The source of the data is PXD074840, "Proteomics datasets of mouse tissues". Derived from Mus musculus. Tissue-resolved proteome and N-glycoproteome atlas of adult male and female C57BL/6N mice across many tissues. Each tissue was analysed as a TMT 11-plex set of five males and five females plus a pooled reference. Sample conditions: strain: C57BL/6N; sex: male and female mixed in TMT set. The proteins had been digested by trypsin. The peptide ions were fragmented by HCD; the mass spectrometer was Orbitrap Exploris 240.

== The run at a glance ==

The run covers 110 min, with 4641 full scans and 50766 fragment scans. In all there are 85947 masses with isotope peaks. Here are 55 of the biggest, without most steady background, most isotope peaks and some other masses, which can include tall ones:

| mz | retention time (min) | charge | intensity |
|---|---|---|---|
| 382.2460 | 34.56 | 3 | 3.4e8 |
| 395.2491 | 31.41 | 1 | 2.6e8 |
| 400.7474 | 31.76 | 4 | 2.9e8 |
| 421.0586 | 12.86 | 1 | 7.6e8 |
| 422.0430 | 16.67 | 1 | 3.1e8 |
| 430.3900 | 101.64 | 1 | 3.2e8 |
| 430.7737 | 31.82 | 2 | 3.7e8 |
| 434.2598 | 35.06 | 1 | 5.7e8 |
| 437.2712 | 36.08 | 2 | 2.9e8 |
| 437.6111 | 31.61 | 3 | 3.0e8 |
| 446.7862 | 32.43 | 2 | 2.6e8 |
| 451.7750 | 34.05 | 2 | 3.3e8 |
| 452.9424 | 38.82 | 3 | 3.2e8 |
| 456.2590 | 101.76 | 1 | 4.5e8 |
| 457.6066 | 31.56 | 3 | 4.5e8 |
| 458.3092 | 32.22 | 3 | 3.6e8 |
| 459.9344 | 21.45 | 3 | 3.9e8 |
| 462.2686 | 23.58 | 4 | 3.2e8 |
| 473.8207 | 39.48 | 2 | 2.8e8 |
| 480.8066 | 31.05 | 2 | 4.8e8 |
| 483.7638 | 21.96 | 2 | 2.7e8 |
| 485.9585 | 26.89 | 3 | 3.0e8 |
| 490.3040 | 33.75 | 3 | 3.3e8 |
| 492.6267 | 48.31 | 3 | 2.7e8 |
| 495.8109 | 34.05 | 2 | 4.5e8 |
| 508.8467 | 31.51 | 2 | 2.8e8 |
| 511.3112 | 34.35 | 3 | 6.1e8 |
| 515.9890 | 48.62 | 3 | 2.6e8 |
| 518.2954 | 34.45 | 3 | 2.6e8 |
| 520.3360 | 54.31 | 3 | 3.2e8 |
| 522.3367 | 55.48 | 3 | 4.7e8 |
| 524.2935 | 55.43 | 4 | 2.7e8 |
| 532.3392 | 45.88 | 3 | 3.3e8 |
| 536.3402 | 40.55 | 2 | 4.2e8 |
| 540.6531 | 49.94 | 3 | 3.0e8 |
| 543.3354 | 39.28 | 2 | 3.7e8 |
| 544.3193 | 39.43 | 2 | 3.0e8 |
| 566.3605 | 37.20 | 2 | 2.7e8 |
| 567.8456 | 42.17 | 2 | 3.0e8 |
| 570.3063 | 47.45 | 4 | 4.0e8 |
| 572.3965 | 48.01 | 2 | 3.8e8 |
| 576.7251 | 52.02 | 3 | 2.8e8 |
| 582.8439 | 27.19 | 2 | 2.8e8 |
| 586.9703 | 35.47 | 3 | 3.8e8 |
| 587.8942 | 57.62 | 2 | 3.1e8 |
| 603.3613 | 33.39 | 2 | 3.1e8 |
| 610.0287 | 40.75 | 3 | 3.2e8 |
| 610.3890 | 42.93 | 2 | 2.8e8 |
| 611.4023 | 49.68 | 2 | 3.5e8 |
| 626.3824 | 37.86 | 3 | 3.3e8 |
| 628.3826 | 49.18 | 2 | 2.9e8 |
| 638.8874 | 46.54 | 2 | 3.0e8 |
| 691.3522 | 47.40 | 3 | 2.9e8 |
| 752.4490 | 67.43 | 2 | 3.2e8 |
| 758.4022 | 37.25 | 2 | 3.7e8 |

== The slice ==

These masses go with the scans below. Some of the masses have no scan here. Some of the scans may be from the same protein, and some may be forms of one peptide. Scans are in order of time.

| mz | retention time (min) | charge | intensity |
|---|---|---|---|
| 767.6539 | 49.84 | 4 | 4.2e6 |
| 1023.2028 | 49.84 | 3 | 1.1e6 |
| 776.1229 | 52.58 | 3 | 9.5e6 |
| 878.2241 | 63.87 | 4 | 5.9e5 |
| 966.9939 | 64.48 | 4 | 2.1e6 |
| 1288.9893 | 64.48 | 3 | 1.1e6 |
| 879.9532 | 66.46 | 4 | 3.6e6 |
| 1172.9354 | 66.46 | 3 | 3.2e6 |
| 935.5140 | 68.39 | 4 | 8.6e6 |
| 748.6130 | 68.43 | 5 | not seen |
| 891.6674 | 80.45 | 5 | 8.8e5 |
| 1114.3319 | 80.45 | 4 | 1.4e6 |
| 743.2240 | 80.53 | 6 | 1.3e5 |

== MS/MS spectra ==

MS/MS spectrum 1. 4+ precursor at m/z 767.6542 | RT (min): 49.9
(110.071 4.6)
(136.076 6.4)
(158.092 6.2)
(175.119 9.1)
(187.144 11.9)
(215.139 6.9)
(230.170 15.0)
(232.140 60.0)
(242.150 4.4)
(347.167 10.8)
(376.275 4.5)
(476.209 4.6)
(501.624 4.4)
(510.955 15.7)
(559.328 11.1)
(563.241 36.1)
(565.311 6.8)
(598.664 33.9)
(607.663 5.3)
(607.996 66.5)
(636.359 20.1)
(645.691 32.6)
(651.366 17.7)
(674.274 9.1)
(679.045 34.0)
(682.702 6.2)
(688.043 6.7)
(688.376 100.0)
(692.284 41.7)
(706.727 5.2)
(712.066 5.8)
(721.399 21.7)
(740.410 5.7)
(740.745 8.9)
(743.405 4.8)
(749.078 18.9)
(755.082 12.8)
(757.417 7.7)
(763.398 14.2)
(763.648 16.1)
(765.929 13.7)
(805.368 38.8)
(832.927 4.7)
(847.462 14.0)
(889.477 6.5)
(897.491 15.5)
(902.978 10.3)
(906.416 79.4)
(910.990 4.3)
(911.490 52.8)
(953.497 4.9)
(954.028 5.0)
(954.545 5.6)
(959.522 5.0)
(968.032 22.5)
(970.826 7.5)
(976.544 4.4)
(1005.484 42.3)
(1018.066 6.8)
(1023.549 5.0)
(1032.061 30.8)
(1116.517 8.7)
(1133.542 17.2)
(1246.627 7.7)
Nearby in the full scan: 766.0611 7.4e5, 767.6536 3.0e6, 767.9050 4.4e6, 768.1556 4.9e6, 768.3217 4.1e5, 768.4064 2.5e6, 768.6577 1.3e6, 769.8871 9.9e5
Shortlist:
1. (+229.16)-TLDREEK(+229.16)AEYQLQVTLESEDGR, almost certain
Source protein: Cadherin-16 (Cdh16, O88338)
Interpreted peaks: 688.376 b13³⁺, 906.416 y8, 607.996 b11³⁺, 232.140 y2, 911.490 b11²⁺, 1005.484 y9, 692.284 y6, 805.368 y7, 563.241 y5, 645.691 b12³⁺, 1032.061 b13²⁺, 968.032 b12²⁺, 721.399 b14³⁺, 1133.542 y10, 763.648 precursor-NH3⁴⁺ iso1, 510.955 b9³⁺, 230.170 cleaved tag, 763.398 precursor-NH3⁴⁺, 847.462 b10²⁺, 765.929 b9²⁺, 755.082 b15³⁺, 187.144 TL-CO internal, 559.328 b3, 347.167 y3, 902.978 b11-NH3²⁺, 674.274 y6-H2O, 175.119 y1, 1116.517 y10-NH3, 1246.627 y11, 757.417 b9-NH3²⁺, 215.139 TL internal, 565.311 b10³⁺, 136.076 Y immonium, 158.092 y1-NH3, 959.522 b12-NH3²⁺, 1023.549 b13-NH3²⁺, 476.209 y4, 242.150 QL internal

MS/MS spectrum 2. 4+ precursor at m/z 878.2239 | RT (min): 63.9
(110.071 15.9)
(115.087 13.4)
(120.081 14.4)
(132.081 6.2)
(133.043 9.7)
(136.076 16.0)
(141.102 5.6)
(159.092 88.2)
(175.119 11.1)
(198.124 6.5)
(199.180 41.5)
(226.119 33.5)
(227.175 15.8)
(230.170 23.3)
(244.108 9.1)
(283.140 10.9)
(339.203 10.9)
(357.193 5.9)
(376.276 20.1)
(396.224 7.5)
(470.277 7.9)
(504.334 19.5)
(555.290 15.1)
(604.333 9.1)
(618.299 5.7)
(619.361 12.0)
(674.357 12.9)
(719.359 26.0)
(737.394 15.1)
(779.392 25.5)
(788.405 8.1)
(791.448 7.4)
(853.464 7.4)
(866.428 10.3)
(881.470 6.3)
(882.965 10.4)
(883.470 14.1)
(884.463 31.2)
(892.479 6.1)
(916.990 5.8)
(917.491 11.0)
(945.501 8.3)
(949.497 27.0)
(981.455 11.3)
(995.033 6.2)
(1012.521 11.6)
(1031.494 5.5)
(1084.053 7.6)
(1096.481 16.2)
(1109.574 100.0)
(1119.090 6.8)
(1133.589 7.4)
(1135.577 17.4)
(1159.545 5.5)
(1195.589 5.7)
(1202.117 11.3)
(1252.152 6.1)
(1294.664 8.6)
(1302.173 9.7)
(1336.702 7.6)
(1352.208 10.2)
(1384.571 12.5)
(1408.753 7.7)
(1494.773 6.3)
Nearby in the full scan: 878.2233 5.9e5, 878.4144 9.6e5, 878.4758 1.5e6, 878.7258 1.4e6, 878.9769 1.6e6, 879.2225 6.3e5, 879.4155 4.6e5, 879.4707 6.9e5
Shortlist:
1. ILWGPQLVTVHVK(+229.16)DENDQVPQFSQAIYR, highly likely
Source protein: Cadherin-16 (Cdh16, O88338)
Interpreted peaks: 1109.574 y9, 159.092 W immonium, 199.180 a2, 226.119 PQ internal, 884.463 y7, 230.170 cleaved tag, 136.076 Y immonium, 110.071 H immonium, 227.175 b2, 555.290 y9²⁺, 737.394 y6, 120.081 F immonium, 1012.521 y8, 1202.117 y18²⁺, 175.119 y1, 283.140 GPQ internal, 339.203 PQL internal, 1302.173 y20²⁺, 244.108 WG internal, 470.277 b4, 1084.053 y16²⁺, 1336.702 y11, 396.224 GPQL internal, 791.448 b7-NH3, 1133.589 y17²⁺, 198.124 PQ-CO internal, 357.193 LWG internal

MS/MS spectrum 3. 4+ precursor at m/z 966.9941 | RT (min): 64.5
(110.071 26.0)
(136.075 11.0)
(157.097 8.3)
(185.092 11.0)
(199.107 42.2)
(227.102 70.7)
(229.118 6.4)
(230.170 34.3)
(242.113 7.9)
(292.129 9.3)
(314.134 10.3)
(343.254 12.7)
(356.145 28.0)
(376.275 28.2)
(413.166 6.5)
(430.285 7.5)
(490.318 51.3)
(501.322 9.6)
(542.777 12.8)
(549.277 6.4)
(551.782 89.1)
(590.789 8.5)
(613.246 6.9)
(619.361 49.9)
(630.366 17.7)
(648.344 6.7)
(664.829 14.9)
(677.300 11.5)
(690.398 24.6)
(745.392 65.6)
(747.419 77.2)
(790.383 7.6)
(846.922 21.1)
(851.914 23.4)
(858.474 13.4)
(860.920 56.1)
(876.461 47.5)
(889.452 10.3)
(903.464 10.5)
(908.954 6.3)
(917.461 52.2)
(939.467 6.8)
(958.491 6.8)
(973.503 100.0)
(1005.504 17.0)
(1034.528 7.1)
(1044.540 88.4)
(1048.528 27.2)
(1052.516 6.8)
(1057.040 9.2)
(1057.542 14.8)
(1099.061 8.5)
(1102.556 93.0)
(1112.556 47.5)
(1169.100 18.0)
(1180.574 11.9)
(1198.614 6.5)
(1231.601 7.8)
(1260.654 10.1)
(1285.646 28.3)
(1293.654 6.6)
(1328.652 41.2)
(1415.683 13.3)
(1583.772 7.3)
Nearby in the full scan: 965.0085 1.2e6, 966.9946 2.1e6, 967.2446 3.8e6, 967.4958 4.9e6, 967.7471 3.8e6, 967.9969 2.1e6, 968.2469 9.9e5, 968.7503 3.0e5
Shortlist:
1. (+229.16)-LSAEDLDAPGSPNSHIVYQLLSPEPEEGAENK(+229.16), almost certain
Source protein: Cadherin-16 (Cdh16, O88338)
Interpreted peaks: 973.503 b7, 1102.556 y8, 551.782 y8²⁺, 1044.540 b8, 747.419 y5, 227.102 PE internal, 745.392 b5, 860.920 b15²⁺, 917.461 b16²⁺, 490.318 y2, 619.361 y3, 1112.556 b19²⁺, 876.461 y6, 199.107 PE-CO internal, 1328.652 y10, 230.170 cleaved tag, 1285.646 b11, 376.275 y1, 356.145 EPE internal, 1048.528 b18²⁺, 110.071 H immonium, 690.398 y4, 851.914 b15-H2O²⁺, 1169.100 b20²⁺, 630.366 b4, 1005.504 y7, 664.829 y10²⁺, 858.474 b6, 1415.683 y11, 542.777 y8-H2O²⁺, 343.254 b1, 185.092 SP internal, 136.075 Y immonium, 314.134 SPE internal, 1260.654 b22-NH3²⁺, 501.322 b3, 292.129 YQ internal, 157.097 SP-CO internal, 242.113 PGS internal, 1231.601 y9, 430.285 b2, 1583.772 b14, 613.246 PEEGAE internal, 958.491 b17-NH3²⁺, 648.344 PNSHIV internal, 413.166 PEEG internal, 1198.614 b10, 549.277 PNSHI internal, 229.118 DL internal, 908.954 b16-NH3²⁺

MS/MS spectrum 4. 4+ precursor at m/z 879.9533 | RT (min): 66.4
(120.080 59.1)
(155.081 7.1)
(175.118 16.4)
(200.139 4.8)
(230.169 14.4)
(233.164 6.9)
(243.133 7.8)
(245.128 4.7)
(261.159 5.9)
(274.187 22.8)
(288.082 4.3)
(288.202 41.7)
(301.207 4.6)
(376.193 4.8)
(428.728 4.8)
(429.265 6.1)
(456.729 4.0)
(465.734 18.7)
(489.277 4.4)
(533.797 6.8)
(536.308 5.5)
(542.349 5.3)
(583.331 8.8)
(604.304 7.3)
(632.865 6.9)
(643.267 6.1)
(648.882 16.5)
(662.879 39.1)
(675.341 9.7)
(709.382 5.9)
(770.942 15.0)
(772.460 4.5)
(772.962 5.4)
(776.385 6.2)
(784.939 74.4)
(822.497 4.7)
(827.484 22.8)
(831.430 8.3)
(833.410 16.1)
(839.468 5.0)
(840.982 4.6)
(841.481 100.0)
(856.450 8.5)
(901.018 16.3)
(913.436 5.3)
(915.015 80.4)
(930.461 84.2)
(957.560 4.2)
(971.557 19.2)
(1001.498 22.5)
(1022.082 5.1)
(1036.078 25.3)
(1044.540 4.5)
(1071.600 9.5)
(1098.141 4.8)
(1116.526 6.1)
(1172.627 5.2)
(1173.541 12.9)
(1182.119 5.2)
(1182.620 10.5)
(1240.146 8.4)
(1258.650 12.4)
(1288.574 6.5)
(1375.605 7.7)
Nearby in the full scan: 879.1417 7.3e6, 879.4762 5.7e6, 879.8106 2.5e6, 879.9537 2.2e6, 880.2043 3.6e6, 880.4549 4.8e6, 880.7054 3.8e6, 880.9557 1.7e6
Shortlist:
1. (+229.16)-AQLSQGTRPGVPFLFLEASDGDAPGTANSDLR, almost certain
Source protein: Cadherin-16 (Cdh16, O88338)
Interpreted peaks: 841.481 b14²⁺, 930.461 y9, 915.015 b15²⁺, 784.939 b13²⁺, 120.080 F immonium, 288.202 y2, 662.879 b11²⁺, 1036.078 b17²⁺, 1001.498 y10, 971.557 b16²⁺, 465.734 y9²⁺, 175.118 y1, 833.410 y8, 230.169 cleaved tag, 1173.541 y12, 1258.650 b22²⁺, 675.341 y6, 1071.600 b8, 243.133 LE internal, 1375.605 y14, 604.304 y5, 155.081 PG internal, 233.164 FL-CO internal, 1288.574 y13, 776.385 y7, 1116.526 y11, 429.265 b2, 261.159 FL internal, 536.308 b8²⁺, 913.436 y9-NH3, 542.349 b3, 1172.627 b20²⁺, 245.128 PF internal, 301.207 b1, 288.082 DGD internal, 456.729 y9-H2O²⁺

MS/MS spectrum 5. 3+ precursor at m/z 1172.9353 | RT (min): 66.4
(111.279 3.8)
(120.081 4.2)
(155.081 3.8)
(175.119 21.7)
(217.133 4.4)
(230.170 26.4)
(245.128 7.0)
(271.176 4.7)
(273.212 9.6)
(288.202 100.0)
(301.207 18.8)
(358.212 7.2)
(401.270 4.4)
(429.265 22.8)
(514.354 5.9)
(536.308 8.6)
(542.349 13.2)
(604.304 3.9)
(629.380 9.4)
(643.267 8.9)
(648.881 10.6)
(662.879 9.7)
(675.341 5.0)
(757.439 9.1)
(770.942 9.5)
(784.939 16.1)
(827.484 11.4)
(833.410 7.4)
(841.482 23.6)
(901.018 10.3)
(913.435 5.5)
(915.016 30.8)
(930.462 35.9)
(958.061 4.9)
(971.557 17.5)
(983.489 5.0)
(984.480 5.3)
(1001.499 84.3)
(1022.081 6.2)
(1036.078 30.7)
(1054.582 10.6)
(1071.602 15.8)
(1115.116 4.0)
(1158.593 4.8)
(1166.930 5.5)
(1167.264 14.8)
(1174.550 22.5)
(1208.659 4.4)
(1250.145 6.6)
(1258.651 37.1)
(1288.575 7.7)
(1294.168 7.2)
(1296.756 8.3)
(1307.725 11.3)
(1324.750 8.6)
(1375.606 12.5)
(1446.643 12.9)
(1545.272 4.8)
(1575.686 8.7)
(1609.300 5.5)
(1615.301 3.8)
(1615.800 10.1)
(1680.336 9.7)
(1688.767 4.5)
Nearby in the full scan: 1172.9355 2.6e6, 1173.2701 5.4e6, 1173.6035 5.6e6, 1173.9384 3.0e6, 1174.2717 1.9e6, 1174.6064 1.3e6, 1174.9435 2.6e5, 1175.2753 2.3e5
Same neutral mass as scan 4, in a different charge state and at about the same time. Recurring here: that scan's y2, y5, y6, y8, y9, y10, y13 and y14.
Shortlist:
1. (+229.16)-AQLSQGTRPGVPFLFLEASDGDAPGTANSDLR, almost certain
Source protein: Cadherin-16 (Cdh16, O88338)
Interpreted peaks: 288.202 y2, 1001.499 y10, 1258.651 b22²⁺, 930.462 y9, 915.016 b15²⁺, 1036.078 b17²⁺, 230.170 cleaved tag, 841.482 b14²⁺, 429.265 b2, 175.119 y1, 301.207 b1, 971.557 b16²⁺, 784.939 b13²⁺, 1071.602 b8, 1167.264 precursor-NH3³⁺, 542.349 b3, 1446.643 y15, 1375.606 y14, 1307.725 b11-NH3, 1054.582 b8-NH3, 1615.800 b30²⁺ iso1, 662.879 b11²⁺, 273.212 a1, 629.380 b4, 757.439 b5, 1575.686 y16, 1324.750 b11, 536.308 b8²⁺, 1296.756 a11, 1288.575 y13, 833.410 y8, 358.212 PFL internal, 1294.168 b23²⁺, 245.128 PF internal, 1250.145 b22-NH3²⁺, 514.354 a3, 1166.930 precursor-H2O³⁺, 913.435 y9-NH3, 984.480 y10-NH3, 675.341 y6, 983.489 y10-H2O, 271.176 y2-NH3, 1688.767 y17, 401.270 a2, 217.133 PF-CO internal, 1208.659 b10-NH3, 120.081 F immonium, 1115.116 b19²⁺, 604.304 y5, 1615.301 b30²⁺, 155.081 PG internal

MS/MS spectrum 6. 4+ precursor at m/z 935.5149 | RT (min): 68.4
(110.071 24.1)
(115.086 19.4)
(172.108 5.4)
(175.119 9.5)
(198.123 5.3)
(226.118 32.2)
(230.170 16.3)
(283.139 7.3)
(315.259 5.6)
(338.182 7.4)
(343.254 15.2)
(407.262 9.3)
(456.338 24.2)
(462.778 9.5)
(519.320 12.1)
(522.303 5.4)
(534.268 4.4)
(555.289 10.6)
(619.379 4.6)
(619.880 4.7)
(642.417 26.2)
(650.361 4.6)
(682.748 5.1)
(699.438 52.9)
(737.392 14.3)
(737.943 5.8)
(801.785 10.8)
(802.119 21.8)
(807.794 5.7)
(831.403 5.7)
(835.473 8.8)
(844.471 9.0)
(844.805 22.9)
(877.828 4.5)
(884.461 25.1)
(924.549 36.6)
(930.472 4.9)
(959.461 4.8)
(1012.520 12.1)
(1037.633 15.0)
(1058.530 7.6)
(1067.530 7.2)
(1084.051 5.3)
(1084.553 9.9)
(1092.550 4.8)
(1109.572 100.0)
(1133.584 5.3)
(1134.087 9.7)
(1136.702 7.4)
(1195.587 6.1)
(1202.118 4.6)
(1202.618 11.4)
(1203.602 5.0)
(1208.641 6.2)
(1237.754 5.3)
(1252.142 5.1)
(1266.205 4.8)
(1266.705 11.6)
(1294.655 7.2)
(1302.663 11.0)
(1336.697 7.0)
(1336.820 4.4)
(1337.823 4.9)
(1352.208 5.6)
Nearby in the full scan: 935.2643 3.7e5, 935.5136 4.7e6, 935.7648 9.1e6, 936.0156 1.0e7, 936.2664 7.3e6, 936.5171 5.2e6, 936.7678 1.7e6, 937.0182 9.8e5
Compared with scan 2, the neutral mass is about 229.16 Da heavier. Recurring here: scan 2's y7, y8, y9, y9²⁺, y11, y16²⁺, y17²⁺ and y18²⁺. Moved by the same mass: scan 2's b2 to 456.338, b4 to 699.438.
Shortlist:
1. (+229.16)-ILWGPQLVTVHVK(+229.16)DENDQVPQFSQAIYR, almost certain
Source protein: Cadherin-16 (Cdh16, O88338)
Interpreted peaks: 1109.572 y9, 699.438 b4, 924.549 b6, 226.118 PQ internal, 642.417 b3, 884.461 y7, 456.338 b2, 110.071 H immonium, 844.805 b18³⁺ iso1, 802.119 b17³⁺ iso1, 230.170 cleaved tag, 343.254 b1, 1037.633 b7, 737.392 y6, 1012.520 y8, 1266.705 b18²⁺ iso1, 1202.618 y18²⁺ iso1, 801.785 b17³⁺, 555.289 y9²⁺, 1084.553 y16²⁺ iso1, 1134.087 y17²⁺ iso1, 175.119 y1, 844.471 b18³⁺, 1136.702 b8, 338.182 y2, 283.139 GPQ internal, 1336.697 y11, 1208.641 y10, 315.259 a1, 522.303 y4, 198.123 PQ-CO internal, 1133.584 y17²⁺, 1237.754 b9, 1084.051 y16²⁺, 1337.823 b10 iso1, 1266.205 b18²⁺, 1092.550 y9-NH3, 1202.118 y18²⁺, 650.361 y5, 1336.820 b10

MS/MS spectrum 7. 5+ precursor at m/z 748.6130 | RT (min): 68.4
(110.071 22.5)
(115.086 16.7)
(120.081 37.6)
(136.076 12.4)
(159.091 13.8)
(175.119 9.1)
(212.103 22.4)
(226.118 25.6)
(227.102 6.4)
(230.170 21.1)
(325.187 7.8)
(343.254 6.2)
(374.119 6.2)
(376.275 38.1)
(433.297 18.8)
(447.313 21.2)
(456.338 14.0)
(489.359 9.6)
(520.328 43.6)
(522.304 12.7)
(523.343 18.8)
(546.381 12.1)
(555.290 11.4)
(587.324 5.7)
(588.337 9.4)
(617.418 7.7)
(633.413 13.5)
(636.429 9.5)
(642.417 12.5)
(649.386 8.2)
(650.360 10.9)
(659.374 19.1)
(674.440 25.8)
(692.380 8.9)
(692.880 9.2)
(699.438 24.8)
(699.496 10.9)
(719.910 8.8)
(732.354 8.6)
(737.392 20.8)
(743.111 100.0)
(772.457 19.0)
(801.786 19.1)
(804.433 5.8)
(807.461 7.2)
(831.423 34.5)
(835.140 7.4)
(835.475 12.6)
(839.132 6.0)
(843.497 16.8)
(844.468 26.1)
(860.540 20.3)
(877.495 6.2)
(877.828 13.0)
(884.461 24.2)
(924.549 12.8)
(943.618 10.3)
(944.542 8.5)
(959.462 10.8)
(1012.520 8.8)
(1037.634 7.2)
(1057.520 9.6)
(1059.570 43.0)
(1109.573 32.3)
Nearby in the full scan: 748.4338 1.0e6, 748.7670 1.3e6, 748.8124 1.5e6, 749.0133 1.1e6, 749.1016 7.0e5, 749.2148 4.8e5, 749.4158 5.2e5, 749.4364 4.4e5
Same neutral mass as scan 6, at another charge and at about the same time. Shared peaks include that scan's y1, y4, y5, y6, y7, y8, y9 and y9²⁺.
Shortlist:
1. (+229.16)-ILWGPQLVTVHVK(+229.16)DENDQVPQFSQAIYR, almost certain
Source protein: Cadherin-16 (Cdh16, O88338)
Interpreted peaks: 120.081 F immonium, 1109.573 y9, 844.468 b18³⁺, 699.438 b4, 884.461 y7, 110.071 H immonium, 230.170 cleaved tag, 737.392 y6, 801.786 b17³⁺, 456.338 b2, 159.091 W immonium, 877.828 b19³⁺ iso1, 924.549 b6, 522.304 y4, 642.417 b3, 136.076 Y immonium, 555.290 y9²⁺, 650.360 y5, 175.119 y1, 1012.520 y8, 325.187 QVP internal, 1037.634 b7, 343.254 b1, 877.495 b19³⁺

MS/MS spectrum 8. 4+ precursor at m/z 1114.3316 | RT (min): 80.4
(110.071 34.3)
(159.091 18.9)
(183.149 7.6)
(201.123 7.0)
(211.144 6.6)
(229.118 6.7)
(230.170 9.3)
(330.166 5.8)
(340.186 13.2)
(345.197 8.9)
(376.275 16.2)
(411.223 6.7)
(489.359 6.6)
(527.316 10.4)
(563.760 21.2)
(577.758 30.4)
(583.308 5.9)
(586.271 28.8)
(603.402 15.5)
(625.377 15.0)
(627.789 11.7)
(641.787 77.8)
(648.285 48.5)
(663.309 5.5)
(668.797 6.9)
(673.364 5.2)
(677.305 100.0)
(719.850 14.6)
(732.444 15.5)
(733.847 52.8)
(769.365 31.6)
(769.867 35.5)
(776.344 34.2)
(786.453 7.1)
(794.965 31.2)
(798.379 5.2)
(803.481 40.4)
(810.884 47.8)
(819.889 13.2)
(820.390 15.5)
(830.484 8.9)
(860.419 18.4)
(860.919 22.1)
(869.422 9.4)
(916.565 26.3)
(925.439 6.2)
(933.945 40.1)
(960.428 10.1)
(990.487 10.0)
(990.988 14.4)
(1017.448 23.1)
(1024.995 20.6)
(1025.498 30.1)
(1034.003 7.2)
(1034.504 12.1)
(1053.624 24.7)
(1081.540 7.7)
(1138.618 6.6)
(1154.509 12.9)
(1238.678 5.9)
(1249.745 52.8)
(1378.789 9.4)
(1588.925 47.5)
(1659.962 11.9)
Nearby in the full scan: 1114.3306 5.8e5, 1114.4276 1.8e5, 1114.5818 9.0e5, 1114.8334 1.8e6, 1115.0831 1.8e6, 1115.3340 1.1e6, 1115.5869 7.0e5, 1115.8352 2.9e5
Shortlist:
1. (+229.16)-DMGDQPSGHQAIATVEISIVENSWAPLEPVHLAENLK(+229.16), almost certain
Source protein: Cadherin-16 (Cdh16, O88338)
Interpreted peaks: 677.305 b11²⁺, 641.787 b10²⁺, 733.847 b12²⁺, 1249.745 y9, 648.285 b4, 810.884 b14-H2O²⁺, 1588.925 y12, 803.481 y5, 933.945 b16²⁺, 769.867 b13²⁺ iso1, 110.071 H immonium, 776.344 b5, 769.365 b13²⁺, 794.965 y12²⁺, 577.758 b9²⁺, 1025.498 b18-NH3²⁺, 916.565 y6, 1053.624 y7, 1017.448 b8, 860.919 b15-H2O²⁺ iso1, 1024.995 b18-H2O²⁺, 159.091 W immonium, 860.419 b15-H2O²⁺, 376.275 y1, 603.402 y3, 732.444 y4, 820.390 b14²⁺ iso1, 625.377 y9²⁺, 990.988 b17²⁺ iso1, 340.186 PLE internal, 819.889 b14²⁺, 1154.509 b9, 1034.504 b18²⁺ iso1, 1659.962 y13, 527.316 y7²⁺, 960.428 b7, 990.487 b17²⁺, 1378.789 y10, 869.422 b15²⁺, 230.170 cleaved tag, 830.484 y13²⁺, 345.197 b1, 1081.540 b19-H2O²⁺, 183.149 PL-CO internal, 1034.003 b18²⁺, 786.453 y5-NH3, 201.123 TV internal, 668.797 b11-NH3²⁺, 411.223 APLE internal, 229.118 VE internal, 211.144 PL internal, 489.359 y2, 925.439 b16-NH3²⁺, 330.166 TVE internal, 673.364 PLEPVH internal

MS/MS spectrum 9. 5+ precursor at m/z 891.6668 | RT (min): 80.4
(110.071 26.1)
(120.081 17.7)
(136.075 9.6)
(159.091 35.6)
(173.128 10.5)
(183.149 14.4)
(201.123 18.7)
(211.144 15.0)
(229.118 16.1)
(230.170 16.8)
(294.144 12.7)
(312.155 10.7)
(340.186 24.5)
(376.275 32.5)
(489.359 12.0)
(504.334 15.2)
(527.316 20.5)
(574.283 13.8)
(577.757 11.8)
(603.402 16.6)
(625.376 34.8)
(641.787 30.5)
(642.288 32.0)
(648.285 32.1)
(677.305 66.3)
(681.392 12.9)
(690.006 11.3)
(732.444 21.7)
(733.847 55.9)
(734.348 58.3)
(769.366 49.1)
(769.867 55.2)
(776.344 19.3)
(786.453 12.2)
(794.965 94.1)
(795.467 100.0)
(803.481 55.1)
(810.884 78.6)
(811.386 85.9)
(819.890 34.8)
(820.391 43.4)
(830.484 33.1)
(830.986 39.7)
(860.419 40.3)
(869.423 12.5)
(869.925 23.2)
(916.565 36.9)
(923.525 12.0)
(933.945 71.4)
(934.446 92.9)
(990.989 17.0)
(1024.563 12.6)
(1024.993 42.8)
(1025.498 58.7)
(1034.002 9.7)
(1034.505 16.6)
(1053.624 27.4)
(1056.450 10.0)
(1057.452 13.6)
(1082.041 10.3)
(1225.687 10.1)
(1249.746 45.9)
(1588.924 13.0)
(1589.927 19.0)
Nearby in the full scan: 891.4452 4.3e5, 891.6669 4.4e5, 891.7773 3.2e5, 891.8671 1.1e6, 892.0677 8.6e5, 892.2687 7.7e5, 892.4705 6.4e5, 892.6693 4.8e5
Same neutral mass as scan 8, in a different charge state and at about the same time. Shared peaks include scan 8's y6, y7, y7²⁺, y9, y9²⁺, y12, y12²⁺ and y13²⁺.
Shortlist:
1. (+229.16)-DMGDQPSGHQAIATVEISIVENSWAPLEPVHLAENLK(+229.16), almost certain
Source protein: Cadherin-16 (Cdh16, O88338)
Interpreted peaks: 795.467 y12²⁺ iso1, 794.965 y12²⁺, 934.446 b16²⁺ iso1, 811.386 b14-H2O²⁺ iso1, 810.884 b14-H2O²⁺, 933.945 b16²⁺, 677.305 b11²⁺, 1025.498 b18-NH3²⁺, 734.348 b12²⁺ iso1, 733.847 b12²⁺, 769.867 b13²⁺ iso1, 803.481 y5, 769.366 b13²⁺, 1249.746 y9, 820.391 b14²⁺ iso1, 1024.993 b18-H2O²⁺, 860.419 b15-H2O²⁺, 830.986 y13²⁺ iso1, 916.565 y6, 159.091 W immonium, 625.376 y9²⁺, 819.890 b14²⁺, 830.484 y13²⁺, 376.275 y1, 648.285 b4, 642.288 b10²⁺ iso1, 641.787 b10²⁺, 1053.624 y7, 110.071 H immonium, 340.186 PLE internal, 869.925 b15²⁺ iso1, 732.444 y4, 527.316 y7²⁺, 776.344 b5, 1589.927 y12 iso1, 201.123 TV internal, 230.170 cleaved tag, 1034.505 b18²⁺ iso1, 603.402 y3, 229.118 VE internal, 211.144 PL internal, 183.149 PL-CO internal, 1588.924 y12, 869.423 b15²⁺, 786.453 y5-NH3, 489.359 y2, 923.525 y14²⁺, 577.757 b9²⁺, 173.128 TV-CO internal, 1082.041 b19-NH3²⁺, 1034.002 b18²⁺

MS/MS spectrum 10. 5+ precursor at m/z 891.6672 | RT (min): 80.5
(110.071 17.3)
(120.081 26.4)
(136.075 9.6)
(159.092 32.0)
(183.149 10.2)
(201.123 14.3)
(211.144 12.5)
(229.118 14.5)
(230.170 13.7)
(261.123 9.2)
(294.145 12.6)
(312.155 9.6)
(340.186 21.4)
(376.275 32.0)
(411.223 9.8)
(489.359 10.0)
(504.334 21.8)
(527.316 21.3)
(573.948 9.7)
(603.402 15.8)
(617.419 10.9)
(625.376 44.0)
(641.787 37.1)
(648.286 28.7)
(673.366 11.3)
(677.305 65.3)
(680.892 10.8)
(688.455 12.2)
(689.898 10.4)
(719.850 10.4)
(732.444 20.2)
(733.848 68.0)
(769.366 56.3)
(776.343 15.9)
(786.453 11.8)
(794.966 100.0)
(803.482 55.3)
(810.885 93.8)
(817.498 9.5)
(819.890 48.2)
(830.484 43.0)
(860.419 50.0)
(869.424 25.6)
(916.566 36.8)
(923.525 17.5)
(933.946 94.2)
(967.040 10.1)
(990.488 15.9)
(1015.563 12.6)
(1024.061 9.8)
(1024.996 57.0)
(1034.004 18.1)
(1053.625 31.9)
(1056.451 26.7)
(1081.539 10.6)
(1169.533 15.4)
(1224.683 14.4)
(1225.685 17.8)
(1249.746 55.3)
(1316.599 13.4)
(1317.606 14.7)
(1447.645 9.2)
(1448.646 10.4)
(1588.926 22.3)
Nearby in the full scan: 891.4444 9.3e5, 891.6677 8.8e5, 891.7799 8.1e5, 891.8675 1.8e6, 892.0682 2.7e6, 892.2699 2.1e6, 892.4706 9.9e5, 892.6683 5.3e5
Same precursor as scan 9 and at about the same time. Recurring here: scan 9's y7, y7²⁺, y9, y9²⁺, y12, y12²⁺, y13²⁺ and y14²⁺.
Shortlist:
1. (+229.16)-DMGDQPSGHQAIATVEISIVENSWAPLEPVHLAENLK(+229.16), almost certain
Source protein: Cadherin-16 (Cdh16, O88338)
Interpreted peaks: 794.966 y12²⁺, 933.946 b16²⁺, 810.885 b14-H2O²⁺, 733.848 b12²⁺, 677.305 b11²⁺, 1024.996 b18-H2O²⁺, 769.366 b13²⁺, 1249.746 y9, 803.482 y5, 860.419 b15-H2O²⁺, 819.890 b14²⁺, 625.376 y9²⁺, 830.484 y13²⁺, 641.787 b10²⁺, 916.566 y6, 376.275 y1, 159.092 W immonium, 1053.625 y7, 648.286 b4, 869.424 b15²⁺, 1588.926 y12, 340.186 PLE internal, 527.316 y7²⁺, 732.444 y4, 1034.004 b18²⁺, 923.525 y14²⁺, 110.071 H immonium, 990.488 b17²⁺, 776.343 b5, 603.402 y3, 229.118 VE internal, 201.123 TV internal, 230.170 cleaved tag, 211.144 PL internal, 786.453 y5-NH3, 673.366 PLEPVH internal, 680.892 y10-H2O²⁺, 1081.539 b19-H2O²⁺, 689.898 y10²⁺, 183.149 PL-CO internal, 967.040 y15²⁺, 489.359 y2, 411.223 APLE internal, 1024.061 y16²⁺
Likely interfering peptide: (+229.16)-MSNYDTDLFMPYFEAIQK(+229.16)/3 at m/z 891.11, with 504.334 y2, 617.419 y3, 688.455 y4, 817.498 y5, 1056.451 b7, 1169.533 b8, 1224.683 y8, 1316.599 b9, 1447.645 b10

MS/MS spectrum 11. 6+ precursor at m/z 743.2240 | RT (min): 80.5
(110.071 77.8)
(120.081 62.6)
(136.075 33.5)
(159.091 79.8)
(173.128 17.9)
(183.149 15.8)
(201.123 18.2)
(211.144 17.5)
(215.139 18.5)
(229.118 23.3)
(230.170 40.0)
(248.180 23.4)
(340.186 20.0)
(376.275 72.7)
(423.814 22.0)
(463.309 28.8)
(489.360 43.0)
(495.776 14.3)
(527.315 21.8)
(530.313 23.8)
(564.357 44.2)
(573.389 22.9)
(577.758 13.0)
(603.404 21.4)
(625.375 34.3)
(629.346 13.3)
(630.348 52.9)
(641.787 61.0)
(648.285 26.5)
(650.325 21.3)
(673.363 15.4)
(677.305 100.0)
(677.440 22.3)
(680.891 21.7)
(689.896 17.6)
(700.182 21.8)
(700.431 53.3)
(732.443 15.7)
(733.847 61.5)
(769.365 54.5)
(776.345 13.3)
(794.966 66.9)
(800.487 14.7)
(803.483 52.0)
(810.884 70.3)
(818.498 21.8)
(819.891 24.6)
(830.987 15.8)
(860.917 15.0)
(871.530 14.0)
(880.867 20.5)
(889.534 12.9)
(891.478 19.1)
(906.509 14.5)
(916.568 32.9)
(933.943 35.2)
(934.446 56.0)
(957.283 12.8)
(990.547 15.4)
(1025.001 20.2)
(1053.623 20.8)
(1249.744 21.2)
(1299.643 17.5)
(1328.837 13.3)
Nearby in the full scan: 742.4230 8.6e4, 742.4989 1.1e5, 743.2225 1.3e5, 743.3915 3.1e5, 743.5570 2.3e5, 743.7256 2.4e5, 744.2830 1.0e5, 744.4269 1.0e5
Same neutral mass as scan 10, in a different charge state and at about the same time. Shared peaks include that scan's y5, y6, y7, y7²⁺, y9, y9²⁺, y10²⁺ and y12²⁺.
Shortlist:
1. (+229.16)-DMGDQPSGHQAIATVEISIVENSWAPLEPVHLAENLK(+229.16), almost certain
Source protein: Cadherin-16 (Cdh16, O88338)
Interpreted peaks: 677.305 b11²⁺, 159.091 W immonium, 110.071 H immonium, 376.275 y1, 810.884 b14-H2O²⁺, 794.966 y12²⁺, 733.847 b12²⁺, 641.787 b10²⁺, 934.446 b16²⁺ iso1, 769.365 b13²⁺, 803.483 y5, 489.360 y2, 230.170 cleaved tag, 933.943 b16²⁺, 625.375 y9²⁺, 916.568 y6, 648.285 b4, 819.891 b14²⁺, 530.313 y12³⁺, 229.118 VE internal, 527.315 y7²⁺, 680.891 y10-H2O²⁺, 603.404 y3, 1249.744 y9, 1053.623 y7, 1025.001 b18-H2O²⁺, 340.186 PLE internal, 201.123 TV internal, 173.128 TV-CO internal, 689.896 y10²⁺, 211.144 PL internal, 183.149 PL-CO internal, 732.443 y4, 673.363 PLEPVH internal, 860.917 b15-NH3²⁺, 776.345 b5, 577.758 b9²⁺

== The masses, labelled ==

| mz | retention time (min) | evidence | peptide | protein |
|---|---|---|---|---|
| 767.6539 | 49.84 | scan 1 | (+229.16)-TLDREEK(+229.16)AEYQLQVTLESEDGR | Cdh16 |
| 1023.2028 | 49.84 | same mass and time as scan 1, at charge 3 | (+229.16)-TLDREEK(+229.16)AEYQLQVTLESEDGR | Cdh16 |
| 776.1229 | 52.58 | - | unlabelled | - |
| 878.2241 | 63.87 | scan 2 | ILWGPQLVTVHVK(+229.16)DENDQVPQFSQAIYR | Cdh16 |
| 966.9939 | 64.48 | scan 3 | (+229.16)-LSAEDLDAPGSPNSHIVYQLLSPEPEEGAENK(+229.16) | Cdh16 |
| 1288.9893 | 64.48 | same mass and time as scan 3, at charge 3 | (+229.16)-LSAEDLDAPGSPNSHIVYQLLSPEPEEGAENK(+229.16) | Cdh16 |
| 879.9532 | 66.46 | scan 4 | (+229.16)-AQLSQGTRPGVPFLFLEASDGDAPGTANSDLR | Cdh16 |
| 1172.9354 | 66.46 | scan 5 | (+229.16)-AQLSQGTRPGVPFLFLEASDGDAPGTANSDLR | Cdh16 |
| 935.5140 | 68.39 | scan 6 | (+229.16)-ILWGPQLVTVHVK(+229.16)DENDQVPQFSQAIYR | Cdh16 |
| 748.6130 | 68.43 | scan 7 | (+229.16)-ILWGPQLVTVHVK(+229.16)DENDQVPQFSQAIYR | Cdh16 |
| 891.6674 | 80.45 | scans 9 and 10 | (+229.16)-DMGDQPSGHQAIATVEISIVENSWAPLEPVHLAENLK(+229.16) | Cdh16 |
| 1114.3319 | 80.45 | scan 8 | (+229.16)-DMGDQPSGHQAIATVEISIVENSWAPLEPVHLAENLK(+229.16) | Cdh16 |
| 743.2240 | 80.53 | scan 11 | (+229.16)-DMGDQPSGHQAIATVEISIVENSWAPLEPVHLAENLK(+229.16) | Cdh16 |

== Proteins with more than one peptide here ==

- Scans 1, 2, 3, 4, 5, 6, 7, 8, 9, 10 and 11: 5 peptides of Cadherin-16 (Cdh16, O88338). These scans cover residues 85-166, 217-253 and 360-391 of its 830 residues.